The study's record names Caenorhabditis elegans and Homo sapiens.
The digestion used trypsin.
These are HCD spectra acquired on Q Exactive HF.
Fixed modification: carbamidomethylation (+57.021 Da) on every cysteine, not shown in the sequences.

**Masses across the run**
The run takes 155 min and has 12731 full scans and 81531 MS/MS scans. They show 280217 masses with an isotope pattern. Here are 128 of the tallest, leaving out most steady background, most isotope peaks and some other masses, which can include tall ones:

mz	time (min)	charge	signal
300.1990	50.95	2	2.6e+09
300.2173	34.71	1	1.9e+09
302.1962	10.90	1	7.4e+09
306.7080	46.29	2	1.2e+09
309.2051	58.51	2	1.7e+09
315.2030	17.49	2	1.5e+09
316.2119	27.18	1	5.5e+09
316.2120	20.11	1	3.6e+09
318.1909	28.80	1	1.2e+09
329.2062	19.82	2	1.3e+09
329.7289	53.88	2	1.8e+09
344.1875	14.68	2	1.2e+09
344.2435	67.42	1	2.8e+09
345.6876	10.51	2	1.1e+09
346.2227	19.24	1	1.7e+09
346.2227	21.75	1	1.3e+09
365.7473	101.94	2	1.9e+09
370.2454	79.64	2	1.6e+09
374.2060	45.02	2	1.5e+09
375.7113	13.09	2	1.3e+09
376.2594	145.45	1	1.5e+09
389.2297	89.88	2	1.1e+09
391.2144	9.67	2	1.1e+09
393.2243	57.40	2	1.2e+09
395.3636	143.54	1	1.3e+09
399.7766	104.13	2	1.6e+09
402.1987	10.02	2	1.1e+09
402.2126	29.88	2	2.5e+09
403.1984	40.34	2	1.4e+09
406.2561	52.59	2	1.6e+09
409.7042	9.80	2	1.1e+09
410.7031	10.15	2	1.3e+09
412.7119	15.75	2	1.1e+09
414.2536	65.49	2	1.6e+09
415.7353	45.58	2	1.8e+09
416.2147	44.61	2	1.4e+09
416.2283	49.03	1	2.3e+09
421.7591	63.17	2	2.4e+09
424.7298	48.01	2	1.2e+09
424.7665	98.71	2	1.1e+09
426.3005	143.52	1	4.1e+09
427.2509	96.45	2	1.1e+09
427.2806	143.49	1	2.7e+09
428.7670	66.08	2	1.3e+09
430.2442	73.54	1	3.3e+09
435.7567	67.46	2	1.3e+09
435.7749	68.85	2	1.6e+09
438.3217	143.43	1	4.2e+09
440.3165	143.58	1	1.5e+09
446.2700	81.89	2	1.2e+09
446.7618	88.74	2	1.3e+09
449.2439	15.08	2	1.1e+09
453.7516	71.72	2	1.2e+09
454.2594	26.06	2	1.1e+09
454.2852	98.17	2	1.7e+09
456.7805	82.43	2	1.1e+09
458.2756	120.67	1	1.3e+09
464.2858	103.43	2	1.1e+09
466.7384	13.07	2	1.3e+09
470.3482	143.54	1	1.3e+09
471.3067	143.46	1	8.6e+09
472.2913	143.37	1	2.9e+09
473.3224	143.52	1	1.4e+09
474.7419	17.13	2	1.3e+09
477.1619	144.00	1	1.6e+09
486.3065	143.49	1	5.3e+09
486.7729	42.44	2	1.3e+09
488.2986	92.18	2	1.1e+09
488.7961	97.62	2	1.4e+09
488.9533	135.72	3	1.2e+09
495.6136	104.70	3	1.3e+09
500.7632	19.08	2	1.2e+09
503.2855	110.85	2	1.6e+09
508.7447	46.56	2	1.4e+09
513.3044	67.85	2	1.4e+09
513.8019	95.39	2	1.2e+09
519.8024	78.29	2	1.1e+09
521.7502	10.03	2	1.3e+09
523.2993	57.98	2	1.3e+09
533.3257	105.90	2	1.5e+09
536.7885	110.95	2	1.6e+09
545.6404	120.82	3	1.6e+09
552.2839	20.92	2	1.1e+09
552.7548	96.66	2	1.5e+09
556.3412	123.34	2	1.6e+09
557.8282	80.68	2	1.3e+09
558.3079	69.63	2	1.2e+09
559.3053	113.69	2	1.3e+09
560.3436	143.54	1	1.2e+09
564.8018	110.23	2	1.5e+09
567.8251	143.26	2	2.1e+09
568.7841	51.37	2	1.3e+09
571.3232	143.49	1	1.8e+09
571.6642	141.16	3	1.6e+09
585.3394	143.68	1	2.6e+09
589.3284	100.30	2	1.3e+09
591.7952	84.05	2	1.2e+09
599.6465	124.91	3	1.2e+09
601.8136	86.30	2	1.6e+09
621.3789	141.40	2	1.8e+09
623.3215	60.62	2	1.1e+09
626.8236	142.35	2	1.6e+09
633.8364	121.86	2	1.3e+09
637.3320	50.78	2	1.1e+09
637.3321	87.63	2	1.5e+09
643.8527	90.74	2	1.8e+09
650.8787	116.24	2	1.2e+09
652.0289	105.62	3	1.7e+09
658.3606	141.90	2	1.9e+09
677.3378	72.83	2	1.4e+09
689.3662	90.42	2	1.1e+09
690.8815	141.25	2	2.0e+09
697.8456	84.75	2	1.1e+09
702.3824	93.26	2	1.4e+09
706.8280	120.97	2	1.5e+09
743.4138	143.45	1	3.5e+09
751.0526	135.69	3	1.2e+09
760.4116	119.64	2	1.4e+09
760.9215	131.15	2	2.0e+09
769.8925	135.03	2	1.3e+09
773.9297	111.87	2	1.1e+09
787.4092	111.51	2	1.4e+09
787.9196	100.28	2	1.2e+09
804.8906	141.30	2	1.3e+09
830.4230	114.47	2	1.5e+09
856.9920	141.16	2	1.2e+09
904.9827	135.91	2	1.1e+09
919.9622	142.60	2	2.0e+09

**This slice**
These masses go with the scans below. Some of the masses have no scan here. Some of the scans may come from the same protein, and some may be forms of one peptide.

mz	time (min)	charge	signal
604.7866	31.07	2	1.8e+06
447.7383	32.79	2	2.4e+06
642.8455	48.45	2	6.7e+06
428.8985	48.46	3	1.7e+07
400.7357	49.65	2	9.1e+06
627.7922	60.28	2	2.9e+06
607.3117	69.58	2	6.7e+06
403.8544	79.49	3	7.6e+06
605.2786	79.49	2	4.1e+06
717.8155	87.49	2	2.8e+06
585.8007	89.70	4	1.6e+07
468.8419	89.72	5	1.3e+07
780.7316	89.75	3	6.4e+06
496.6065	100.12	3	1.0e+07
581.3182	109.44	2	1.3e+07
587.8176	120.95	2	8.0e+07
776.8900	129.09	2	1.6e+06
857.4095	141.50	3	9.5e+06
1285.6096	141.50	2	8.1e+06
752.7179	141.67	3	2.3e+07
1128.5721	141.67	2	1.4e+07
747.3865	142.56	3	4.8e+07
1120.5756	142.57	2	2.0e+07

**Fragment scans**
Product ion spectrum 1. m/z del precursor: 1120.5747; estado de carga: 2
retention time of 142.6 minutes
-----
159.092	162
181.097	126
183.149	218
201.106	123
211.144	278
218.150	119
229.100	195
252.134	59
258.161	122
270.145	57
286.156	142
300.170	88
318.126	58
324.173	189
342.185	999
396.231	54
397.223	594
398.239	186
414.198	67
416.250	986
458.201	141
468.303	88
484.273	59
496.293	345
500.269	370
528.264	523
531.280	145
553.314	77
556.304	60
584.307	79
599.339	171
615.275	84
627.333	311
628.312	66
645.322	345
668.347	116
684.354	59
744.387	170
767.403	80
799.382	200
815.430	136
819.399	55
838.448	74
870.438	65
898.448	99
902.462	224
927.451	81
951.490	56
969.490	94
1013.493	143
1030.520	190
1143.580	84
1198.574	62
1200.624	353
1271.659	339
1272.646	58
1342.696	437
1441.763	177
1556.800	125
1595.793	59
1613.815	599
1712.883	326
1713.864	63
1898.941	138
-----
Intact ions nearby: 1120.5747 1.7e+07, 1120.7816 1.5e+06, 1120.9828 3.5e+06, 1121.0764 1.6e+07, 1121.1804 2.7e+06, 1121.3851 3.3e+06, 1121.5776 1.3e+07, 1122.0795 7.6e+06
Fragment assignments: y(2) +AK = 218.150, y(4) +PT = 416.250, y(5) +D = 531.280, y(6) +N = 645.322, y(7) +V = 744.387, y(8) +A = 815.430, y(9) +S = 902.462, y(10) +Q = 1030.520, y(12) +GI = 1200.624, y(13) +A = 1271.659, y(14) +A = 1342.696, y(15) +V = 1441.763, y(16) +D = 1556.800, y(17) +G = 1613.815, y(18) +V = 1712.883, b(2) +MP = 229.100, b(3) +I = 342.185, b(4) +W = 528.264, b(5) +V = 627.333, b(6) +G = 684.354, b(7) +D = 799.382, b(8) +V = 898.448, b(9) +A = 969.490, y(4)-18 = 398.239, y(10)-17 = 1013.493, b(3)-18 = 324.173, a(2) = 201.106, a(4) = 500.269, a(5) = 599.339, internal-PI-28 = 183.149, internal-PI = 211.144, internal-PTA-18 = 252.134, internal-WV-28 = 258.161, internal-PTA = 270.145, internal-WV = 286.156, internal-IW = 300.170, internal-PIW = 397.223, internal-WVGD = 458.201, internal-PIWV = 496.293, internal-PIWVG = 553.314, imm W = 159.092
Shortlist:
1) MPIWVGDVAAGIQSAVNDPTAK (confidence 0.99)

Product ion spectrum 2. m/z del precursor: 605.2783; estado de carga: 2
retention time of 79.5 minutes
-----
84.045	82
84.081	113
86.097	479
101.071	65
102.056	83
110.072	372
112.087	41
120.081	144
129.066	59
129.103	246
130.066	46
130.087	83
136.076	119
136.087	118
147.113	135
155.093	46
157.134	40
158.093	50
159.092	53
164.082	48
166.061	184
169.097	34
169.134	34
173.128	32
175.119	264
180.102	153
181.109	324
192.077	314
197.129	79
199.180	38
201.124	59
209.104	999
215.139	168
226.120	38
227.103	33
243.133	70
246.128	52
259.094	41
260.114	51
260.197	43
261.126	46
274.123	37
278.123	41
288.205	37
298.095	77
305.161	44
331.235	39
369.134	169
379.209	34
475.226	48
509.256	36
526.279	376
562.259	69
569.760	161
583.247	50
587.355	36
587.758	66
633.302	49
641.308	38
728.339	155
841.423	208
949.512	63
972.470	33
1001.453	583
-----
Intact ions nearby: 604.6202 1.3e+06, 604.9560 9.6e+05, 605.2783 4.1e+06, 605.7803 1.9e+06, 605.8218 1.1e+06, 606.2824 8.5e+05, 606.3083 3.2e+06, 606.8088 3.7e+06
Fragment assignments: y(1) +R = 175.119, y(3) +GF = 379.209, y(4) +F = 526.279, y(5) +D = 641.308, y(6) +S = 728.339, y(7) +L = 841.423, y(8) +C = 1001.453, y(9)^2+ +H = 569.760, b(2) +AH = 209.104, b(3) +C = 369.134, y(1)-17 = 158.093, y(2)-17 = 305.161, y(4)-17 = 509.256, a(2) = 181.109, internal-LS-28 = 173.128, internal-LS = 201.124, internal-CL-28 = 246.128, internal-CL = 274.123, internal-HC = 298.095, imm L/I = 86.097, imm H = 110.072, imm R-17 = 112.087, imm F = 120.081
Shortlist:
1) AHCLSDFGFR (confidence 0.99)

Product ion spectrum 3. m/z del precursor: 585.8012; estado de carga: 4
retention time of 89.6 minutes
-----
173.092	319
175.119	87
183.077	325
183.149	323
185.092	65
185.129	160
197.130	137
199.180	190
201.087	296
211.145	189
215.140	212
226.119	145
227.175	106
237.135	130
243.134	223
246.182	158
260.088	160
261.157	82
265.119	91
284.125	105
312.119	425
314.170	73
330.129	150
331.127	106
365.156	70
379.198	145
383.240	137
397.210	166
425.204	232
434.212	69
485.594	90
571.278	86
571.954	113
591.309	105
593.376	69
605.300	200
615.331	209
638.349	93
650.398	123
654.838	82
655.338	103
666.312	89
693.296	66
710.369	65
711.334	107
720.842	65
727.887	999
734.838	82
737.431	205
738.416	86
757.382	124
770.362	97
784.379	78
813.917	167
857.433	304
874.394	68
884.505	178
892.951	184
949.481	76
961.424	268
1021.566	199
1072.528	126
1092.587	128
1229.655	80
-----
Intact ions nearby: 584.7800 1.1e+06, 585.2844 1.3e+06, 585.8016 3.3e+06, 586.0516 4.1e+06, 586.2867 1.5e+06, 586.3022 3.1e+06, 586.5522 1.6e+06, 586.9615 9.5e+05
Fragment assignments: y(2) +VK = 246.182, y(3) +H = 383.240, y(5) +PL = 593.376, y(6) +G = 650.398, y(7) +S = 737.431, y(8) +F = 884.505, y(9) +H = 1021.566, y(10) +A = 1092.587, y(11) +H = 1229.655, y(11)^2+ = 615.331, y(13)^2+ +PQ = 727.887, y(13)^3+ = 485.594, y(15)^2+ +GD = 813.917, y(16)^2+ +S = 857.433, y(16)^3+ = 571.954, y(17)^2+ +A = 892.951, y(18)^2+ +L = 949.481, b(2) +EA = 201.087, b(3) +E = 330.129, b(2)-18 = 183.077, b(3)-18 = 312.119, b(4)-18 = 425.204, a(2) = 173.092, internal-PL-28 = 183.149, internal-LA = 185.129, internal-LL-28 = 199.180, internal-PL = 211.145, internal-EL-28 = 215.140, internal-PQ = 226.119, internal-LL = 227.175, internal-HV = 237.135, internal-EL = 243.134, internal-SGD = 260.088, internal-AEL = 314.170, internal-ASGD = 331.127, internal-PQHA = 434.212, internal-PQHAH = 571.278
Shortlist:
1) EAELLASGDPQHAHFSGPLHVK (confidence 0.99)

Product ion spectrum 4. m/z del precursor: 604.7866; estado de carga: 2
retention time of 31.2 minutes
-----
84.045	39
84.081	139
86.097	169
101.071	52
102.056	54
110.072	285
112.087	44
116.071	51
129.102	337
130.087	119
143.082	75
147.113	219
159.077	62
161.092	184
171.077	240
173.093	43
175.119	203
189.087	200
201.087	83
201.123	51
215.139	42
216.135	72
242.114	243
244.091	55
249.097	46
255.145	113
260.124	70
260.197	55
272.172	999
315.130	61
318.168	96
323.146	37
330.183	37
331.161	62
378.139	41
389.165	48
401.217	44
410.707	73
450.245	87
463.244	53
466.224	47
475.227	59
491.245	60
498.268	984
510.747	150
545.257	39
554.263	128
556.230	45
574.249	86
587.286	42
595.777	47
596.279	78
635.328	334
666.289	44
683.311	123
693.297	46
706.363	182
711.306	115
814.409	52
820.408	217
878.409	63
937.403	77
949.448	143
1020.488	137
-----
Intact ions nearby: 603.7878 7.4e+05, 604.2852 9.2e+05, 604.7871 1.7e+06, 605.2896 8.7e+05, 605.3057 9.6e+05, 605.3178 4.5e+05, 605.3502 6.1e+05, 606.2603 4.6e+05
Fragment assignments: y(1) +R = 175.119, y(2) +P = 272.172, y(3) +E = 401.217, y(4) +P = 498.268, y(5) +H = 635.328, y(5)^2+ = 318.168, y(6) +A = 706.363, y(7) +N = 820.408, y(7)^2+ = 410.707, y(8) +E = 949.448, y(8)^2+ = 475.227, y(9) +A = 1020.488, y(9)^2+ = 510.747, y(10)^2+ +S = 554.263, b(2) +TS = 189.087, b(3) +A = 260.124, b(4) +E = 389.165, b(6) +NA = 574.249, b(7) +H = 711.306, b(9) +PE = 937.403, y(2)-17 = 255.145, y(8)-18^2+ = 466.224, y(10)-18^2+ = 545.257, b(2)-18 = 171.077, b(3)-18 = 242.114, b(7)-18 = 693.297, a(2) = 161.092, a(7) = 683.311, parent-18^2+ = 595.777, parent-17^2+ = 596.279, internal-SA = 159.077, internal-AE-28 = 173.093, internal-AE = 201.087, internal-EN = 244.091, internal-AEN = 315.130, internal-NAH = 323.146, imm E-18 = 84.045, imm E = 102.056, imm H = 110.072, imm R-17 = 112.087
Shortlist:
1) TSAENAHPEPR (confidence 0.99)

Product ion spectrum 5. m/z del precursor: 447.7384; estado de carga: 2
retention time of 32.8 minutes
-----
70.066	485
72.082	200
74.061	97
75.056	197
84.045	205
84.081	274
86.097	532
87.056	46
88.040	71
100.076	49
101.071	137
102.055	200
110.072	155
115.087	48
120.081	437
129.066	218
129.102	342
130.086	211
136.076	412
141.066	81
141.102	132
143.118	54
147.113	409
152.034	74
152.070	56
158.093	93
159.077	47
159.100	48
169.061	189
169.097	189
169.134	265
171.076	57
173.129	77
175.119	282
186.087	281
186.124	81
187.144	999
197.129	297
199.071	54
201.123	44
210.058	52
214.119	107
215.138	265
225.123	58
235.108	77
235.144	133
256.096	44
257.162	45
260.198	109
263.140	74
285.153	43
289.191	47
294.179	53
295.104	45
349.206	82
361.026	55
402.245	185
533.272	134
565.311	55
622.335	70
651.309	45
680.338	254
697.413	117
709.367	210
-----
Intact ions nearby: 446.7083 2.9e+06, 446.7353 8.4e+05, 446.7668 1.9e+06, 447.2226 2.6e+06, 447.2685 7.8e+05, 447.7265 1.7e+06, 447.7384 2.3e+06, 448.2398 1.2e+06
Fragment assignments: y(1) +K = 147.113, y(7) = 680.338, b(2) +TI = 215.138, b(6) = 533.272, y(1)-18 = 129.102, y(1)-17 = 130.086, b(2)-18 = 197.129, a(1) = 74.061, a(2) = 187.144, imm Q-17 = 84.045, imm K-17 = 84.081, imm L/I = 86.097, imm Q = 101.071, imm F = 120.081
Shortlist:
1) TIFGGGQSK (confidence 0.90)

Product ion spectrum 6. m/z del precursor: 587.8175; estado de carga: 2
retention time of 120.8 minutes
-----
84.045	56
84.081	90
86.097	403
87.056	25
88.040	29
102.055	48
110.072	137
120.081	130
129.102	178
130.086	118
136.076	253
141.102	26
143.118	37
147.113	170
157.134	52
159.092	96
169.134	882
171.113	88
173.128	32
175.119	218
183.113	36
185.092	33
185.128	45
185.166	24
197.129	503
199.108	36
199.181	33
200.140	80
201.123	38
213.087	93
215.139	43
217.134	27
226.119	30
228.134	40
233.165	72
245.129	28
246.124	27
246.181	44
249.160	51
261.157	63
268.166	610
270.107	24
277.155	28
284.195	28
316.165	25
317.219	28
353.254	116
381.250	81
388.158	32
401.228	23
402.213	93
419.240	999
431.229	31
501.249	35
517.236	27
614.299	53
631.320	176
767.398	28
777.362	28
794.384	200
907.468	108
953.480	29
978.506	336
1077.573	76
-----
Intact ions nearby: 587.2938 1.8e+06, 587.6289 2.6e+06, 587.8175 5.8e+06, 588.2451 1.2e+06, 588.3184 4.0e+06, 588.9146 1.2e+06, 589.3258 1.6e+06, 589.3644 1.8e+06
Fragment assignments: y(1) +R = 175.119, y(3) +PF = 419.240, y(5) +PD = 631.320, y(5)^2+ = 316.165, y(6) +Y = 794.384, y(7) +I = 907.468, y(8) +A = 978.506, y(9) +V = 1077.573, b(2) +PV = 197.129, b(3) +A = 268.166, b(4) +I = 381.250, y(3)-18 = 401.228, y(3)-17 = 402.213, y(4)-17 = 517.236, y(5)-17 = 614.299, y(6)-17 = 777.362, a(2) = 169.134, a(4) = 353.254, internal-VA-28 = 143.118, internal-AI-28 = 157.134, internal-VA = 171.113, internal-PD-28 = 185.092, internal-AI = 185.128, internal-PD = 213.087, internal-PF-28 = 217.134, internal-PF = 245.129, internal-IY-28 = 249.160, internal-IY = 277.155, internal-VAI = 284.195, imm L/I = 86.097, imm D = 88.040, imm F = 120.081, imm Y = 136.076
Shortlist:
1) PVAIYPDPFR (confidence 0.99)

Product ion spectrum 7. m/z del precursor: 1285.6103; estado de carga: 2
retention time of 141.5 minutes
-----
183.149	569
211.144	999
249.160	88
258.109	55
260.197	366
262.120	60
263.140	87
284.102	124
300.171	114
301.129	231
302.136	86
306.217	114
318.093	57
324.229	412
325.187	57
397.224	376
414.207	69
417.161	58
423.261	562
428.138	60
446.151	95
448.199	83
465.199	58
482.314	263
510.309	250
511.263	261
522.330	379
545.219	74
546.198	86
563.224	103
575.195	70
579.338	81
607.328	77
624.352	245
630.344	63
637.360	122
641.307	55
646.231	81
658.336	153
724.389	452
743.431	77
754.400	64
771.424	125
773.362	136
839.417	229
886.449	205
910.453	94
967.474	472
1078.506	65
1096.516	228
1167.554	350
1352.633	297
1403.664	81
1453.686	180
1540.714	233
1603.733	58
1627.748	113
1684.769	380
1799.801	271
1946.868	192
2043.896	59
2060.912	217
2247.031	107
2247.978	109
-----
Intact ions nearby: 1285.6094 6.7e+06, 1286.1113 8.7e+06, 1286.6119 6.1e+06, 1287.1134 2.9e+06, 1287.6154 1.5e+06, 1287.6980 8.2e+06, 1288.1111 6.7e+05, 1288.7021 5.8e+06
Fragment assignments: y(2) +LK = 260.197, y(3) +Y = 423.261, y(4) +V = 522.330, y(5) +D = 637.360, y(6) +S = 724.389, y(7) +D = 839.417, y(8) +A = 910.453, y(9) +G = 967.474, y(10) +E = 1096.516, y(11) +A = 1167.554, y(13) +GQ = 1352.633, y(14) +T = 1453.686, y(15) +S = 1540.714, y(16) +S = 1627.748, y(17) +G = 1684.769, y(18) +D = 1799.801, y(19) +F = 1946.868, y(20) +N = 2060.912, b(2) +LP = 211.144, b(3) +I = 324.229, b(4) +W = 510.309, b(5) +N = 624.352, b(6) +F = 771.424, b(7) +D = 886.449, b(13) = 1403.664, b(15) +AE = 1603.733, y(10)-18 = 1078.506, y(20)-17 = 2043.896, b(3)-18 = 306.217, b(5)-17 = 607.328, b(6)-17 = 754.400, a(2) = 183.149, a(4) = 482.314, internal-AEG = 258.109, internal-NF = 262.120, internal-VY = 263.140, internal-IW = 300.171, internal-WN = 301.129, internal-SDV = 302.136, internal-DSD = 318.093, internal-PIW = 397.224, internal-DSDV = 417.161, internal-WNF = 448.199, internal-SDVY = 465.199, internal-WNFD = 563.224, internal-PIWNF = 658.336, internal-PIWNFD = 773.362
Shortlist:
1) LPIWNFDGSSTGQAEGADSDVYLK (confidence 0.99)

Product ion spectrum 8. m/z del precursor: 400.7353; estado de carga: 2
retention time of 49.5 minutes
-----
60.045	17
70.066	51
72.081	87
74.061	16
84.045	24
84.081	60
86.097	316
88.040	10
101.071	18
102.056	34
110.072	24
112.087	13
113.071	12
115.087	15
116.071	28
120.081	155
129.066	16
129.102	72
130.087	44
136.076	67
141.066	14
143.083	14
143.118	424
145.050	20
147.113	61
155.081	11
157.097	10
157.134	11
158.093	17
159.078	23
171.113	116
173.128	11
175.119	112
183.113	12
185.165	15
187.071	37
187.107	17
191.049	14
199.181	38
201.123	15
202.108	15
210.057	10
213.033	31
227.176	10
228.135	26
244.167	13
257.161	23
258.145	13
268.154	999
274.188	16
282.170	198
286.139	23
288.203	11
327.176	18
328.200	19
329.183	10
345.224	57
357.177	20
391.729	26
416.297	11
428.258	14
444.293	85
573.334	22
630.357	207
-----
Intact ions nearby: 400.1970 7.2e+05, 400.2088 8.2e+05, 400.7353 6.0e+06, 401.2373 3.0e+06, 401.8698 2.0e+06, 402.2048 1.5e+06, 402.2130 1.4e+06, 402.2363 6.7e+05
Fragment assignments: y(1) +R = 175.119, y(2) +V = 274.188, y(3) +A = 345.224, y(4) +V = 444.293, y(5) +E = 573.334, y(6) +G = 630.357, b(2) +GL = 171.113, b(3) +G = 228.135, b(4) +E = 357.177, y(1)-17 = 158.093, y(2)-17 = 257.161, y(3)-17 = 328.200, a(2) = 143.118, a(4) = 329.183, parent-18^2+ = 391.729, internal-GEV = 286.139, imm V = 72.081, imm E-18 = 84.045, imm L/I = 86.097, imm E = 102.056, imm R-17 = 112.087
Shortlist:
1) GLGEVAVR (confidence 0.99)

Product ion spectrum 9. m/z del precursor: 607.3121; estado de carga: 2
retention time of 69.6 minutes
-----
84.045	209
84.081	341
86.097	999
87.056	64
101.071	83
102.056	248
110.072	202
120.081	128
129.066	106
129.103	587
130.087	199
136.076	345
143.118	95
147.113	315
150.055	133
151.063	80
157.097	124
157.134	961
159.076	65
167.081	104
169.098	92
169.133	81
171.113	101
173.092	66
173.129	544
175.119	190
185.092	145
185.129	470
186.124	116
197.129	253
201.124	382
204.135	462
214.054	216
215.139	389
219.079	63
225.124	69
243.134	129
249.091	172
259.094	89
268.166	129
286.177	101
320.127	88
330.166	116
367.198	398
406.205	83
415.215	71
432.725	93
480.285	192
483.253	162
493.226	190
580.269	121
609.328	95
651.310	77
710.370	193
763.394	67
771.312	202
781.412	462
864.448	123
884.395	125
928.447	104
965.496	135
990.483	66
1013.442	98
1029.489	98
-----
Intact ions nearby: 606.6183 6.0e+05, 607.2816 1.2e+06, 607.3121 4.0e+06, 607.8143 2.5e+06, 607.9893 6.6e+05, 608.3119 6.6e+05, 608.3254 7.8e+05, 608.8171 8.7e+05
Fragment assignments: y(1) +K = 147.113, y(2) +G = 204.135, y(3) +Y = 367.198, y(4) +L = 480.285, y(5) +E = 609.328, y(6) +T = 710.370, y(7) +A = 781.412, y(8) +M(ox) = 928.447, y(9) +T = 1029.489, b(2) +AL = 185.129, b(3) +T = 286.177, y(1)-18 = 129.103, y(1)-17 = 130.087, y(2)-18 = 186.124, y(7)-18 = 763.394, y(8)-64 = 864.448, y(9)-64 = 965.496, b(3)-18 = 268.166, a(2) = 157.134, internal-AT = 173.092, internal-LT-18 = 197.129, internal-LT = 215.139, internal-M(ox)A = 219.079, internal-EL-18 = 225.124, internal-EL = 243.134, internal-TM(ox) = 249.091, internal-TM(ox)A = 320.127, imm E-18 = 84.045, imm K-17 = 84.081, imm L/I = 86.097, imm E = 102.056, imm Y = 136.076
Shortlist:
1) ALTM(ox)ATELYGK (confidence 0.99)

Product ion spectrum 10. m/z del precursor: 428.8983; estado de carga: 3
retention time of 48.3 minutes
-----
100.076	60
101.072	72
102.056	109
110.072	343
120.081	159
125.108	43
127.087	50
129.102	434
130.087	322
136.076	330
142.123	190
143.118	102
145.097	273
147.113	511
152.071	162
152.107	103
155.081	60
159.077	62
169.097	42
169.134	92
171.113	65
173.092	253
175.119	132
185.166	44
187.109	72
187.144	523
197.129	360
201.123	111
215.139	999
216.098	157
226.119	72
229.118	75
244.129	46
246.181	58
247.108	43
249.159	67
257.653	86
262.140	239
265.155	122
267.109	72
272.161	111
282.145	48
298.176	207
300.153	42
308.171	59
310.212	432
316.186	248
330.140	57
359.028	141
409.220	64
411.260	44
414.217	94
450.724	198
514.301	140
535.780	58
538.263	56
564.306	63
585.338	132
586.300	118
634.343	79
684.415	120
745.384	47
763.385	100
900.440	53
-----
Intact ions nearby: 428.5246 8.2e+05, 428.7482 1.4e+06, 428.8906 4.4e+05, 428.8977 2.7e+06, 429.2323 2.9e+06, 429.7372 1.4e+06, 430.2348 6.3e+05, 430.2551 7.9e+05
Fragment assignments: y(1) +K = 147.113, y(2) +D = 262.140, y(6) = 634.343, y(7) +E = 763.385, y(8) +H = 900.440, y(8)^2+ = 450.724, y(10)^2+ +GL = 535.780, y(11)^2+ +T = 586.300, b(2) +LT = 215.139, b(3) +G = 272.161, y(1)-18 = 129.102, y(1)-17 = 130.087, y(2)-18 = 244.129, b(2)-18 = 197.129, a(2) = 187.144, internal-GL-28 = 143.118, internal-TA-28 = 145.097, internal-TA-18 = 155.081, internal-TG = 159.077, internal-GL = 171.113, internal-TA = 173.092, internal-SI = 201.123, internal-ID = 229.118, internal-HE = 267.109, internal-GLH = 308.171, internal-TGLH = 409.220, imm E = 102.056, imm H = 110.072
Shortlist:
1) LTGLHETASIDK (confidence 0.99)

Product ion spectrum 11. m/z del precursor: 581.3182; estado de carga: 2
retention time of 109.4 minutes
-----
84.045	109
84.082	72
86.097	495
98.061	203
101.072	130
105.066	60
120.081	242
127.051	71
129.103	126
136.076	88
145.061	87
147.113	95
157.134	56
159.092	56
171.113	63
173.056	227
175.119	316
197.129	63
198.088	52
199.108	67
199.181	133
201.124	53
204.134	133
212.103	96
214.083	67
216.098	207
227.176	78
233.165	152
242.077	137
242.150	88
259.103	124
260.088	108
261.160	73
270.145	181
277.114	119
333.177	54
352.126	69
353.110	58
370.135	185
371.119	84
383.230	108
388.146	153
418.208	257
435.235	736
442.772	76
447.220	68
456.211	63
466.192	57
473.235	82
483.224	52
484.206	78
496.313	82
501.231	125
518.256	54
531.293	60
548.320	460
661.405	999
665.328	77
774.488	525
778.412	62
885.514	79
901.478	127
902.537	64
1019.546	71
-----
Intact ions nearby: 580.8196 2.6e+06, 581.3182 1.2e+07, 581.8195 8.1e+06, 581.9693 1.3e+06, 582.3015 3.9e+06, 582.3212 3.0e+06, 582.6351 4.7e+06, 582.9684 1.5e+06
Fragment assignments: y(1) +R = 175.119, y(3) +PY = 435.235, y(4) +I = 548.320, y(5) +I = 661.405, y(6) +I = 774.488, b(2) +N(deam)G = 173.056, b(3) +S = 260.088, b(4) +Q = 388.146, b(5) +I = 501.231, y(3)-17 = 418.208, y(4)-17 = 531.293, y(7)-17 = 885.514, b(3)-18 = 242.077, b(4)-18 = 370.135, b(4)-17 = 371.119, b(5)-18 = 483.224, b(5)-17 = 484.206, a(2) = 145.061, a(5) = 473.235, internal-SQ-18 = 198.088, internal-II-28 = 199.181, internal-SQ = 216.098, internal-II = 227.176, internal-QI = 242.150, imm Q-17 = 84.045, imm L/I = 86.097, imm Q = 101.072, imm Y = 136.076
Shortlist:
1) N(deam)GSQIIIPYR (confidence 0.98)

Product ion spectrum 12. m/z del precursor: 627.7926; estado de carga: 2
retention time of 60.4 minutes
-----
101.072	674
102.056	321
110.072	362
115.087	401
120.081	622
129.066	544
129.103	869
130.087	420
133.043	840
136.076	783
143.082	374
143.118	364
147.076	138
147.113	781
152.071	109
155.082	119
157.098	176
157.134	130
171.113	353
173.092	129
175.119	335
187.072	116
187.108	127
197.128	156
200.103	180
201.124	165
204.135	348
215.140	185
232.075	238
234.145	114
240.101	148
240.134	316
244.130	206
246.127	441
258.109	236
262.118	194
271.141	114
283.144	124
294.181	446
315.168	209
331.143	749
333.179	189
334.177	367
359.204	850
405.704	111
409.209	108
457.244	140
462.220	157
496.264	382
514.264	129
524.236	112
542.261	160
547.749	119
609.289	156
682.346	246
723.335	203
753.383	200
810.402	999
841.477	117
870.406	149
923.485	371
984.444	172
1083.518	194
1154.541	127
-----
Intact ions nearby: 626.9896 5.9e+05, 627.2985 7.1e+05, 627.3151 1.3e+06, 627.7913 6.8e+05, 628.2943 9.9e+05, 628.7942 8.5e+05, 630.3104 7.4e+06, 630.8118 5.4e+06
Fragment assignments: y(1) +K = 147.113, y(2) +G = 204.135, y(3) +E = 333.179, y(4) +E = 462.220, y(5) +F = 609.289, y(6) +N = 723.335, y(7) +F = 870.406, y(8) +N = 984.444, b(2) +AA = 143.082, b(3) +Q = 271.141, y(1)-18 = 129.103, y(1)-17 = 130.087, y(2)-17 = 187.108, y(3)-18 = 315.168, y(9)-18^2+ = 547.749, a(2) = 115.087, imm Q = 101.072, imm E = 102.056, imm F = 120.081
Shortlist:
1) AAQNFNFEEGK (confidence 0.99)

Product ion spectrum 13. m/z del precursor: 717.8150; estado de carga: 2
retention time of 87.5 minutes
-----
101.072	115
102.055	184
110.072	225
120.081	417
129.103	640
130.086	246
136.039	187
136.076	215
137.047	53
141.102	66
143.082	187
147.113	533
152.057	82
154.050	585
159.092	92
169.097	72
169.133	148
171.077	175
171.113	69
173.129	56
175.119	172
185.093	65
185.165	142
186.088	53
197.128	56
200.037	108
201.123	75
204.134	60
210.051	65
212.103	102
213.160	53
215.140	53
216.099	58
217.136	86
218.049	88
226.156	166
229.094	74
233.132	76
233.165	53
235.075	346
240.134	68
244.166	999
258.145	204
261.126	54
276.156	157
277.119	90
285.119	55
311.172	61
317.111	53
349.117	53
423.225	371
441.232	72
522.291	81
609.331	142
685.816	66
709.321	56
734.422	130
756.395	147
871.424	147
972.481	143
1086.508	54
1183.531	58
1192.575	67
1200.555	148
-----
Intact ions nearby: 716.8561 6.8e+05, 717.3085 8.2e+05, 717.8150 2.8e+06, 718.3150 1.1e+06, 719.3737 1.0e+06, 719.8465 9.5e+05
Fragment assignments: y(1) +K = 147.113, y(2) +E = 276.156, y(3) +F = 423.225, y(4) +V = 522.291, y(5) +S = 609.331, y(6) +F = 756.395, y(7) +D = 871.424, y(8) +T = 972.481, y(9) +N = 1086.508, y(10) +N = 1200.555, b(2) +SM(ox) = 235.075, b(3) +N = 349.117, y(1)-18 = 129.103, y(1)-17 = 130.086, y(2)-18 = 258.145, y(10)-17 = 1183.531, b(2)-64 = 171.077, b(3)-64 = 285.119, parent-64^2+ = 685.816, imm E = 102.055, imm F = 120.081
Shortlist:
1) SM(ox)NNTDFSVFEK (confidence 0.99)

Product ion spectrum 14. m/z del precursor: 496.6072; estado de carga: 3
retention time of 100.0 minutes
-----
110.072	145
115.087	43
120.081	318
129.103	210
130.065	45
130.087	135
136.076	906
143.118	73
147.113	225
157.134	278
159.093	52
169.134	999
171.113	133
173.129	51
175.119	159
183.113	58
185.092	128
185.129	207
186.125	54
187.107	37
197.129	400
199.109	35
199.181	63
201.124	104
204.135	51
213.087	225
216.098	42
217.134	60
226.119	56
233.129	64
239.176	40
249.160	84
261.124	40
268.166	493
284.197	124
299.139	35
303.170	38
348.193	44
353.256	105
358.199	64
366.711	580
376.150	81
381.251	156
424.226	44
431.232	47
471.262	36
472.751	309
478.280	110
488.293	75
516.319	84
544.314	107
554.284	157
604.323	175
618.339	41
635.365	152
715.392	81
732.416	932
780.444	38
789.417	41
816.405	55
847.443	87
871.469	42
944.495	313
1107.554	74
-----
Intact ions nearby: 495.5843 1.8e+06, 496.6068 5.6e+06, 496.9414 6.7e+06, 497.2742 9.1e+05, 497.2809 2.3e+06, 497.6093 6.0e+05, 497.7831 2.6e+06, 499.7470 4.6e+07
Compared with scan 6, the neutral mass is about 313.18 Da heavier. The peaks in common include that scan's b(2), b(3) and b(4). Moved by the same mass, divided by the ion's charge: that scan's y(1) to 488.293 (y(4) here), y(3) to 732.416 (y(6) here), y(5) to 944.495 (y(8) here), y(5)^2+ to 472.751 (y(8)^2+ here), y(6) to 1107.554 (y(9) here).
Fragment assignments: y(1) +K = 147.113, y(2) +G = 204.135, y(4) +RQ = 488.293, y(5) +F = 635.365, y(6) +P = 732.416, y(6)^2+ = 366.711, y(7) +D = 847.443, y(7)^2+ = 424.226, y(8) +P = 944.495, y(8)^2+ = 472.751, y(9) +Y = 1107.554, y(9)^2+ = 554.284, y(11)^3+ +AI = 431.232, b(2) +PV = 197.129, b(3) +A = 268.166, b(4) +I = 381.251, b(5) +Y = 544.314, y(1)-18 = 129.103, y(1)-17 = 130.087, y(2)-18 = 186.125, y(2)-17 = 187.107, y(5)-17 = 618.339, y(6)-17 = 715.392, y(6)-17^2+ = 358.199, a(2) = 169.134, a(4) = 353.256, a(5) = 516.319, internal-VA-28 = 143.118, internal-AI-28 = 157.134, internal-VA = 171.113, internal-PD-28 = 185.092, internal-AI = 185.129, internal-PD = 213.087, internal-YP-28 = 233.129, internal-YP = 261.124, internal-VAI = 284.197, internal-AIY = 348.193, internal-YPD = 376.150, imm F = 120.081, imm Y = 136.076
Shortlist:
1) PVAIYPDPFRQGK (confidence 0.99)

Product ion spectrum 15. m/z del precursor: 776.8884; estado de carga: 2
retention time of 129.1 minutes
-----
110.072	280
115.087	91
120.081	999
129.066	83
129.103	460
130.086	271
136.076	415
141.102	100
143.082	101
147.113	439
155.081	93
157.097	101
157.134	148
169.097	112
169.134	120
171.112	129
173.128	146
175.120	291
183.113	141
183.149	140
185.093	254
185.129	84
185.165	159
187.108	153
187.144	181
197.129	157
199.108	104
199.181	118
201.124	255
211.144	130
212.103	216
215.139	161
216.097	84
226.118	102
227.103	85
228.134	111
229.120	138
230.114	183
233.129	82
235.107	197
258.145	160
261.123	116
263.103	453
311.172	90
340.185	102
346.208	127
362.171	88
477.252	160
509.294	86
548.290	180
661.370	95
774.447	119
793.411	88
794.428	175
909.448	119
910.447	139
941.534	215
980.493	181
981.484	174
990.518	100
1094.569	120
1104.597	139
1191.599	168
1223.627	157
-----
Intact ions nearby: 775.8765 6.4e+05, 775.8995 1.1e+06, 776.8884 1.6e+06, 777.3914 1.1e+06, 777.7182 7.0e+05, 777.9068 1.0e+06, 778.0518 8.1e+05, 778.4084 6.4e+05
Fragment assignments: y(1) +K = 147.113, y(3) +AQ = 346.208, y(4) +M = 477.252, y(5) +A = 548.290, y(6) +L = 661.370, y(7) +L = 774.447, y(9) +SE = 990.518, y(11) +SN = 1191.599, b(2) +FD = 263.103, b(3) +V = 362.171, y(1)-18 = 129.103, y(1)-17 = 130.086, y(2)-17 = 258.145, a(2) = 235.107, imm F = 120.081
Shortlist:
1) FDVSNSELLAMAQK (confidence 0.99)

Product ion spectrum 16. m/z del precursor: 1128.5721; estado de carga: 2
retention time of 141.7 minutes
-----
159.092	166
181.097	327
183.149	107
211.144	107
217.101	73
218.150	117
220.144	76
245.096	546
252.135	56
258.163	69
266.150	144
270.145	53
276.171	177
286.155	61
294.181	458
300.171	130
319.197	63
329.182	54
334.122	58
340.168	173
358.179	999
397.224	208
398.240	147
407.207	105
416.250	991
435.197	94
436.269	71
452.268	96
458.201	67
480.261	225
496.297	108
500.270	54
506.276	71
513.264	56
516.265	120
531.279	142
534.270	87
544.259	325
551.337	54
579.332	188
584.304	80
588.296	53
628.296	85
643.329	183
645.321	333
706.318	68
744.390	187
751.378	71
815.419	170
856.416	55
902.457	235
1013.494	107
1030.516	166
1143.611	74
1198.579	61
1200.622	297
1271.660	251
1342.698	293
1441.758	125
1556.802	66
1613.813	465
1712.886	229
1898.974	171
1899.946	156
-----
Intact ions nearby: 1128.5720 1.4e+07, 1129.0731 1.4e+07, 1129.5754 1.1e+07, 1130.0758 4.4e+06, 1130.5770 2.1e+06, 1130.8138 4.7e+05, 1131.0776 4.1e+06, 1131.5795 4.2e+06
Compared with scan 1, the neutral mass is about 15.99 Da heavier. Shared peaks include scan 1's y(10), y(12), y(13), y(14), y(15), y(16), y(17) and y(18). Moved by the same mass: that scan's b(2) to 245.096, b(3) to 358.179, b(4) to 544.259, b(5) to 643.329.
Fragment assignments: y(2) +AK = 218.150, y(3) +T = 319.197, y(4) +P = 416.250, y(5) +D = 531.279, y(6) +N = 645.321, y(7) +V = 744.390, y(8) +A = 815.419, y(9) +S = 902.457, y(10) +Q = 1030.516, y(11) +I = 1143.611, y(12) +G = 1200.622, y(13) +A = 1271.660, y(14) +A = 1342.698, y(15) +V = 1441.758, y(16) +D = 1556.802, y(17) +G = 1613.813, y(18) +V = 1712.886, y(19) +W = 1898.974, b(2) +M(ox)P = 245.096, b(3) +I = 358.179, b(4) +W = 544.259, b(5) +V = 643.329, y(4)-18 = 398.240, y(5)-18 = 513.264, y(6)-17 = 628.296, y(10)-17 = 1013.494, b(2)-64 = 181.097, b(3)-64 = 294.181, b(3)-18 = 340.168, b(4)-64 = 480.261, b(5)-64 = 579.332, b(7)-64 = 751.378, a(2) = 217.101, a(4) = 516.265, internal-PI-28 = 183.149, internal-PI = 211.144, internal-PTA-18 = 252.135, internal-PTA = 270.145, internal-WV = 286.155, internal-IW = 300.171, internal-IQS = 329.182, internal-PIW = 397.224, internal-WVGD = 458.201, imm W = 159.092
Shortlist:
1) M(ox)PIWVGDVAAGIQSAVNDPTAK (confidence 0.99)

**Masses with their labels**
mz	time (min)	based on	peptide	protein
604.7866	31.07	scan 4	TSAENAHPEPR	nduf-9
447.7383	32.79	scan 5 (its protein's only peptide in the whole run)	TIFGGGQSK	sec-12 (rests on one peptide)
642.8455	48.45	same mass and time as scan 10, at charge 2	LTGLHETASIDK	gln-3
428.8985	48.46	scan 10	LTGLHETASIDK	gln-3
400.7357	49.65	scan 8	GLGEVAVR	nduf-9
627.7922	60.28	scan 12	AAQNFNFEEGK	aatf-1
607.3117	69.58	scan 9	ALTM(ox)ATELYGK	nduf-9
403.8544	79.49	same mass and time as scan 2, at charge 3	AHCLSDFGFR	nduf-9
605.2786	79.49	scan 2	AHCLSDFGFR	nduf-9
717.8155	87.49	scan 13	SM(ox)NNTDFSVFEK	aatf-1
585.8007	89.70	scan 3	EAELLASGDPQHAHFSGPLHVK	K Homology domain-containing protein (Q8MXD9)
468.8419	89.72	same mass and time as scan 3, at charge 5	EAELLASGDPQHAHFSGPLHVK	K Homology domain-containing protein (Q8MXD9)
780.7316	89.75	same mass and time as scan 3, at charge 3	EAELLASGDPQHAHFSGPLHVK	K Homology domain-containing protein (Q8MXD9)
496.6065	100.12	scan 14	PVAIYPDPFRQGK	gln-3
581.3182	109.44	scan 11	N(deam)GSQIIIPYR	nduf-9
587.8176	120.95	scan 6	PVAIYPDPFR	gln-3
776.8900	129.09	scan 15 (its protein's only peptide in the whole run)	FDVSNSELLAMAQK	endu-1 (rests on one peptide)
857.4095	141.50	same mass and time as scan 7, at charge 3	LPIWNFDGSSTGQAEGADSDVYLK	gln-3
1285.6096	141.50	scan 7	LPIWNFDGSSTGQAEGADSDVYLK	gln-3
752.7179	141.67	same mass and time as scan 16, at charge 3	M(ox)PIWVGDVAAGIQSAVNDPTAK	nduf-9
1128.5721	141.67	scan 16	M(ox)PIWVGDVAAGIQSAVNDPTAK	nduf-9
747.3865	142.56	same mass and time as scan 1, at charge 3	MPIWVGDVAAGIQSAVNDPTAK	nduf-9
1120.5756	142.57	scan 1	MPIWVGDVAAGIQSAVNDPTAK	nduf-9

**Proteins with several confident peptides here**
- Scans 1, 2, 4, 8, 9, 11 and 16: 6 peptides of NADH dehydrogenase [ubiquinone] 1 alpha subcomplex subunit 9, mitochondrial (nduf-9, Q9N3H3). These scans cover residues 29-39, 82-91, 198-205, 254-275, 300-309 and 322-332 of its 431 residues.
- Scans 6, 7, 10 and 14: 4 peptides of Glutamine synthetase (gln-3, Q9U307). These scans cover residues 62-98 and 305-316 of its 388 residues.
- Scans 12 and 13: 2 peptides of Protein BFR2 (aatf-1, Q9GUM5). These scans cover residues 44-54 and 312-323 of its 463 residues.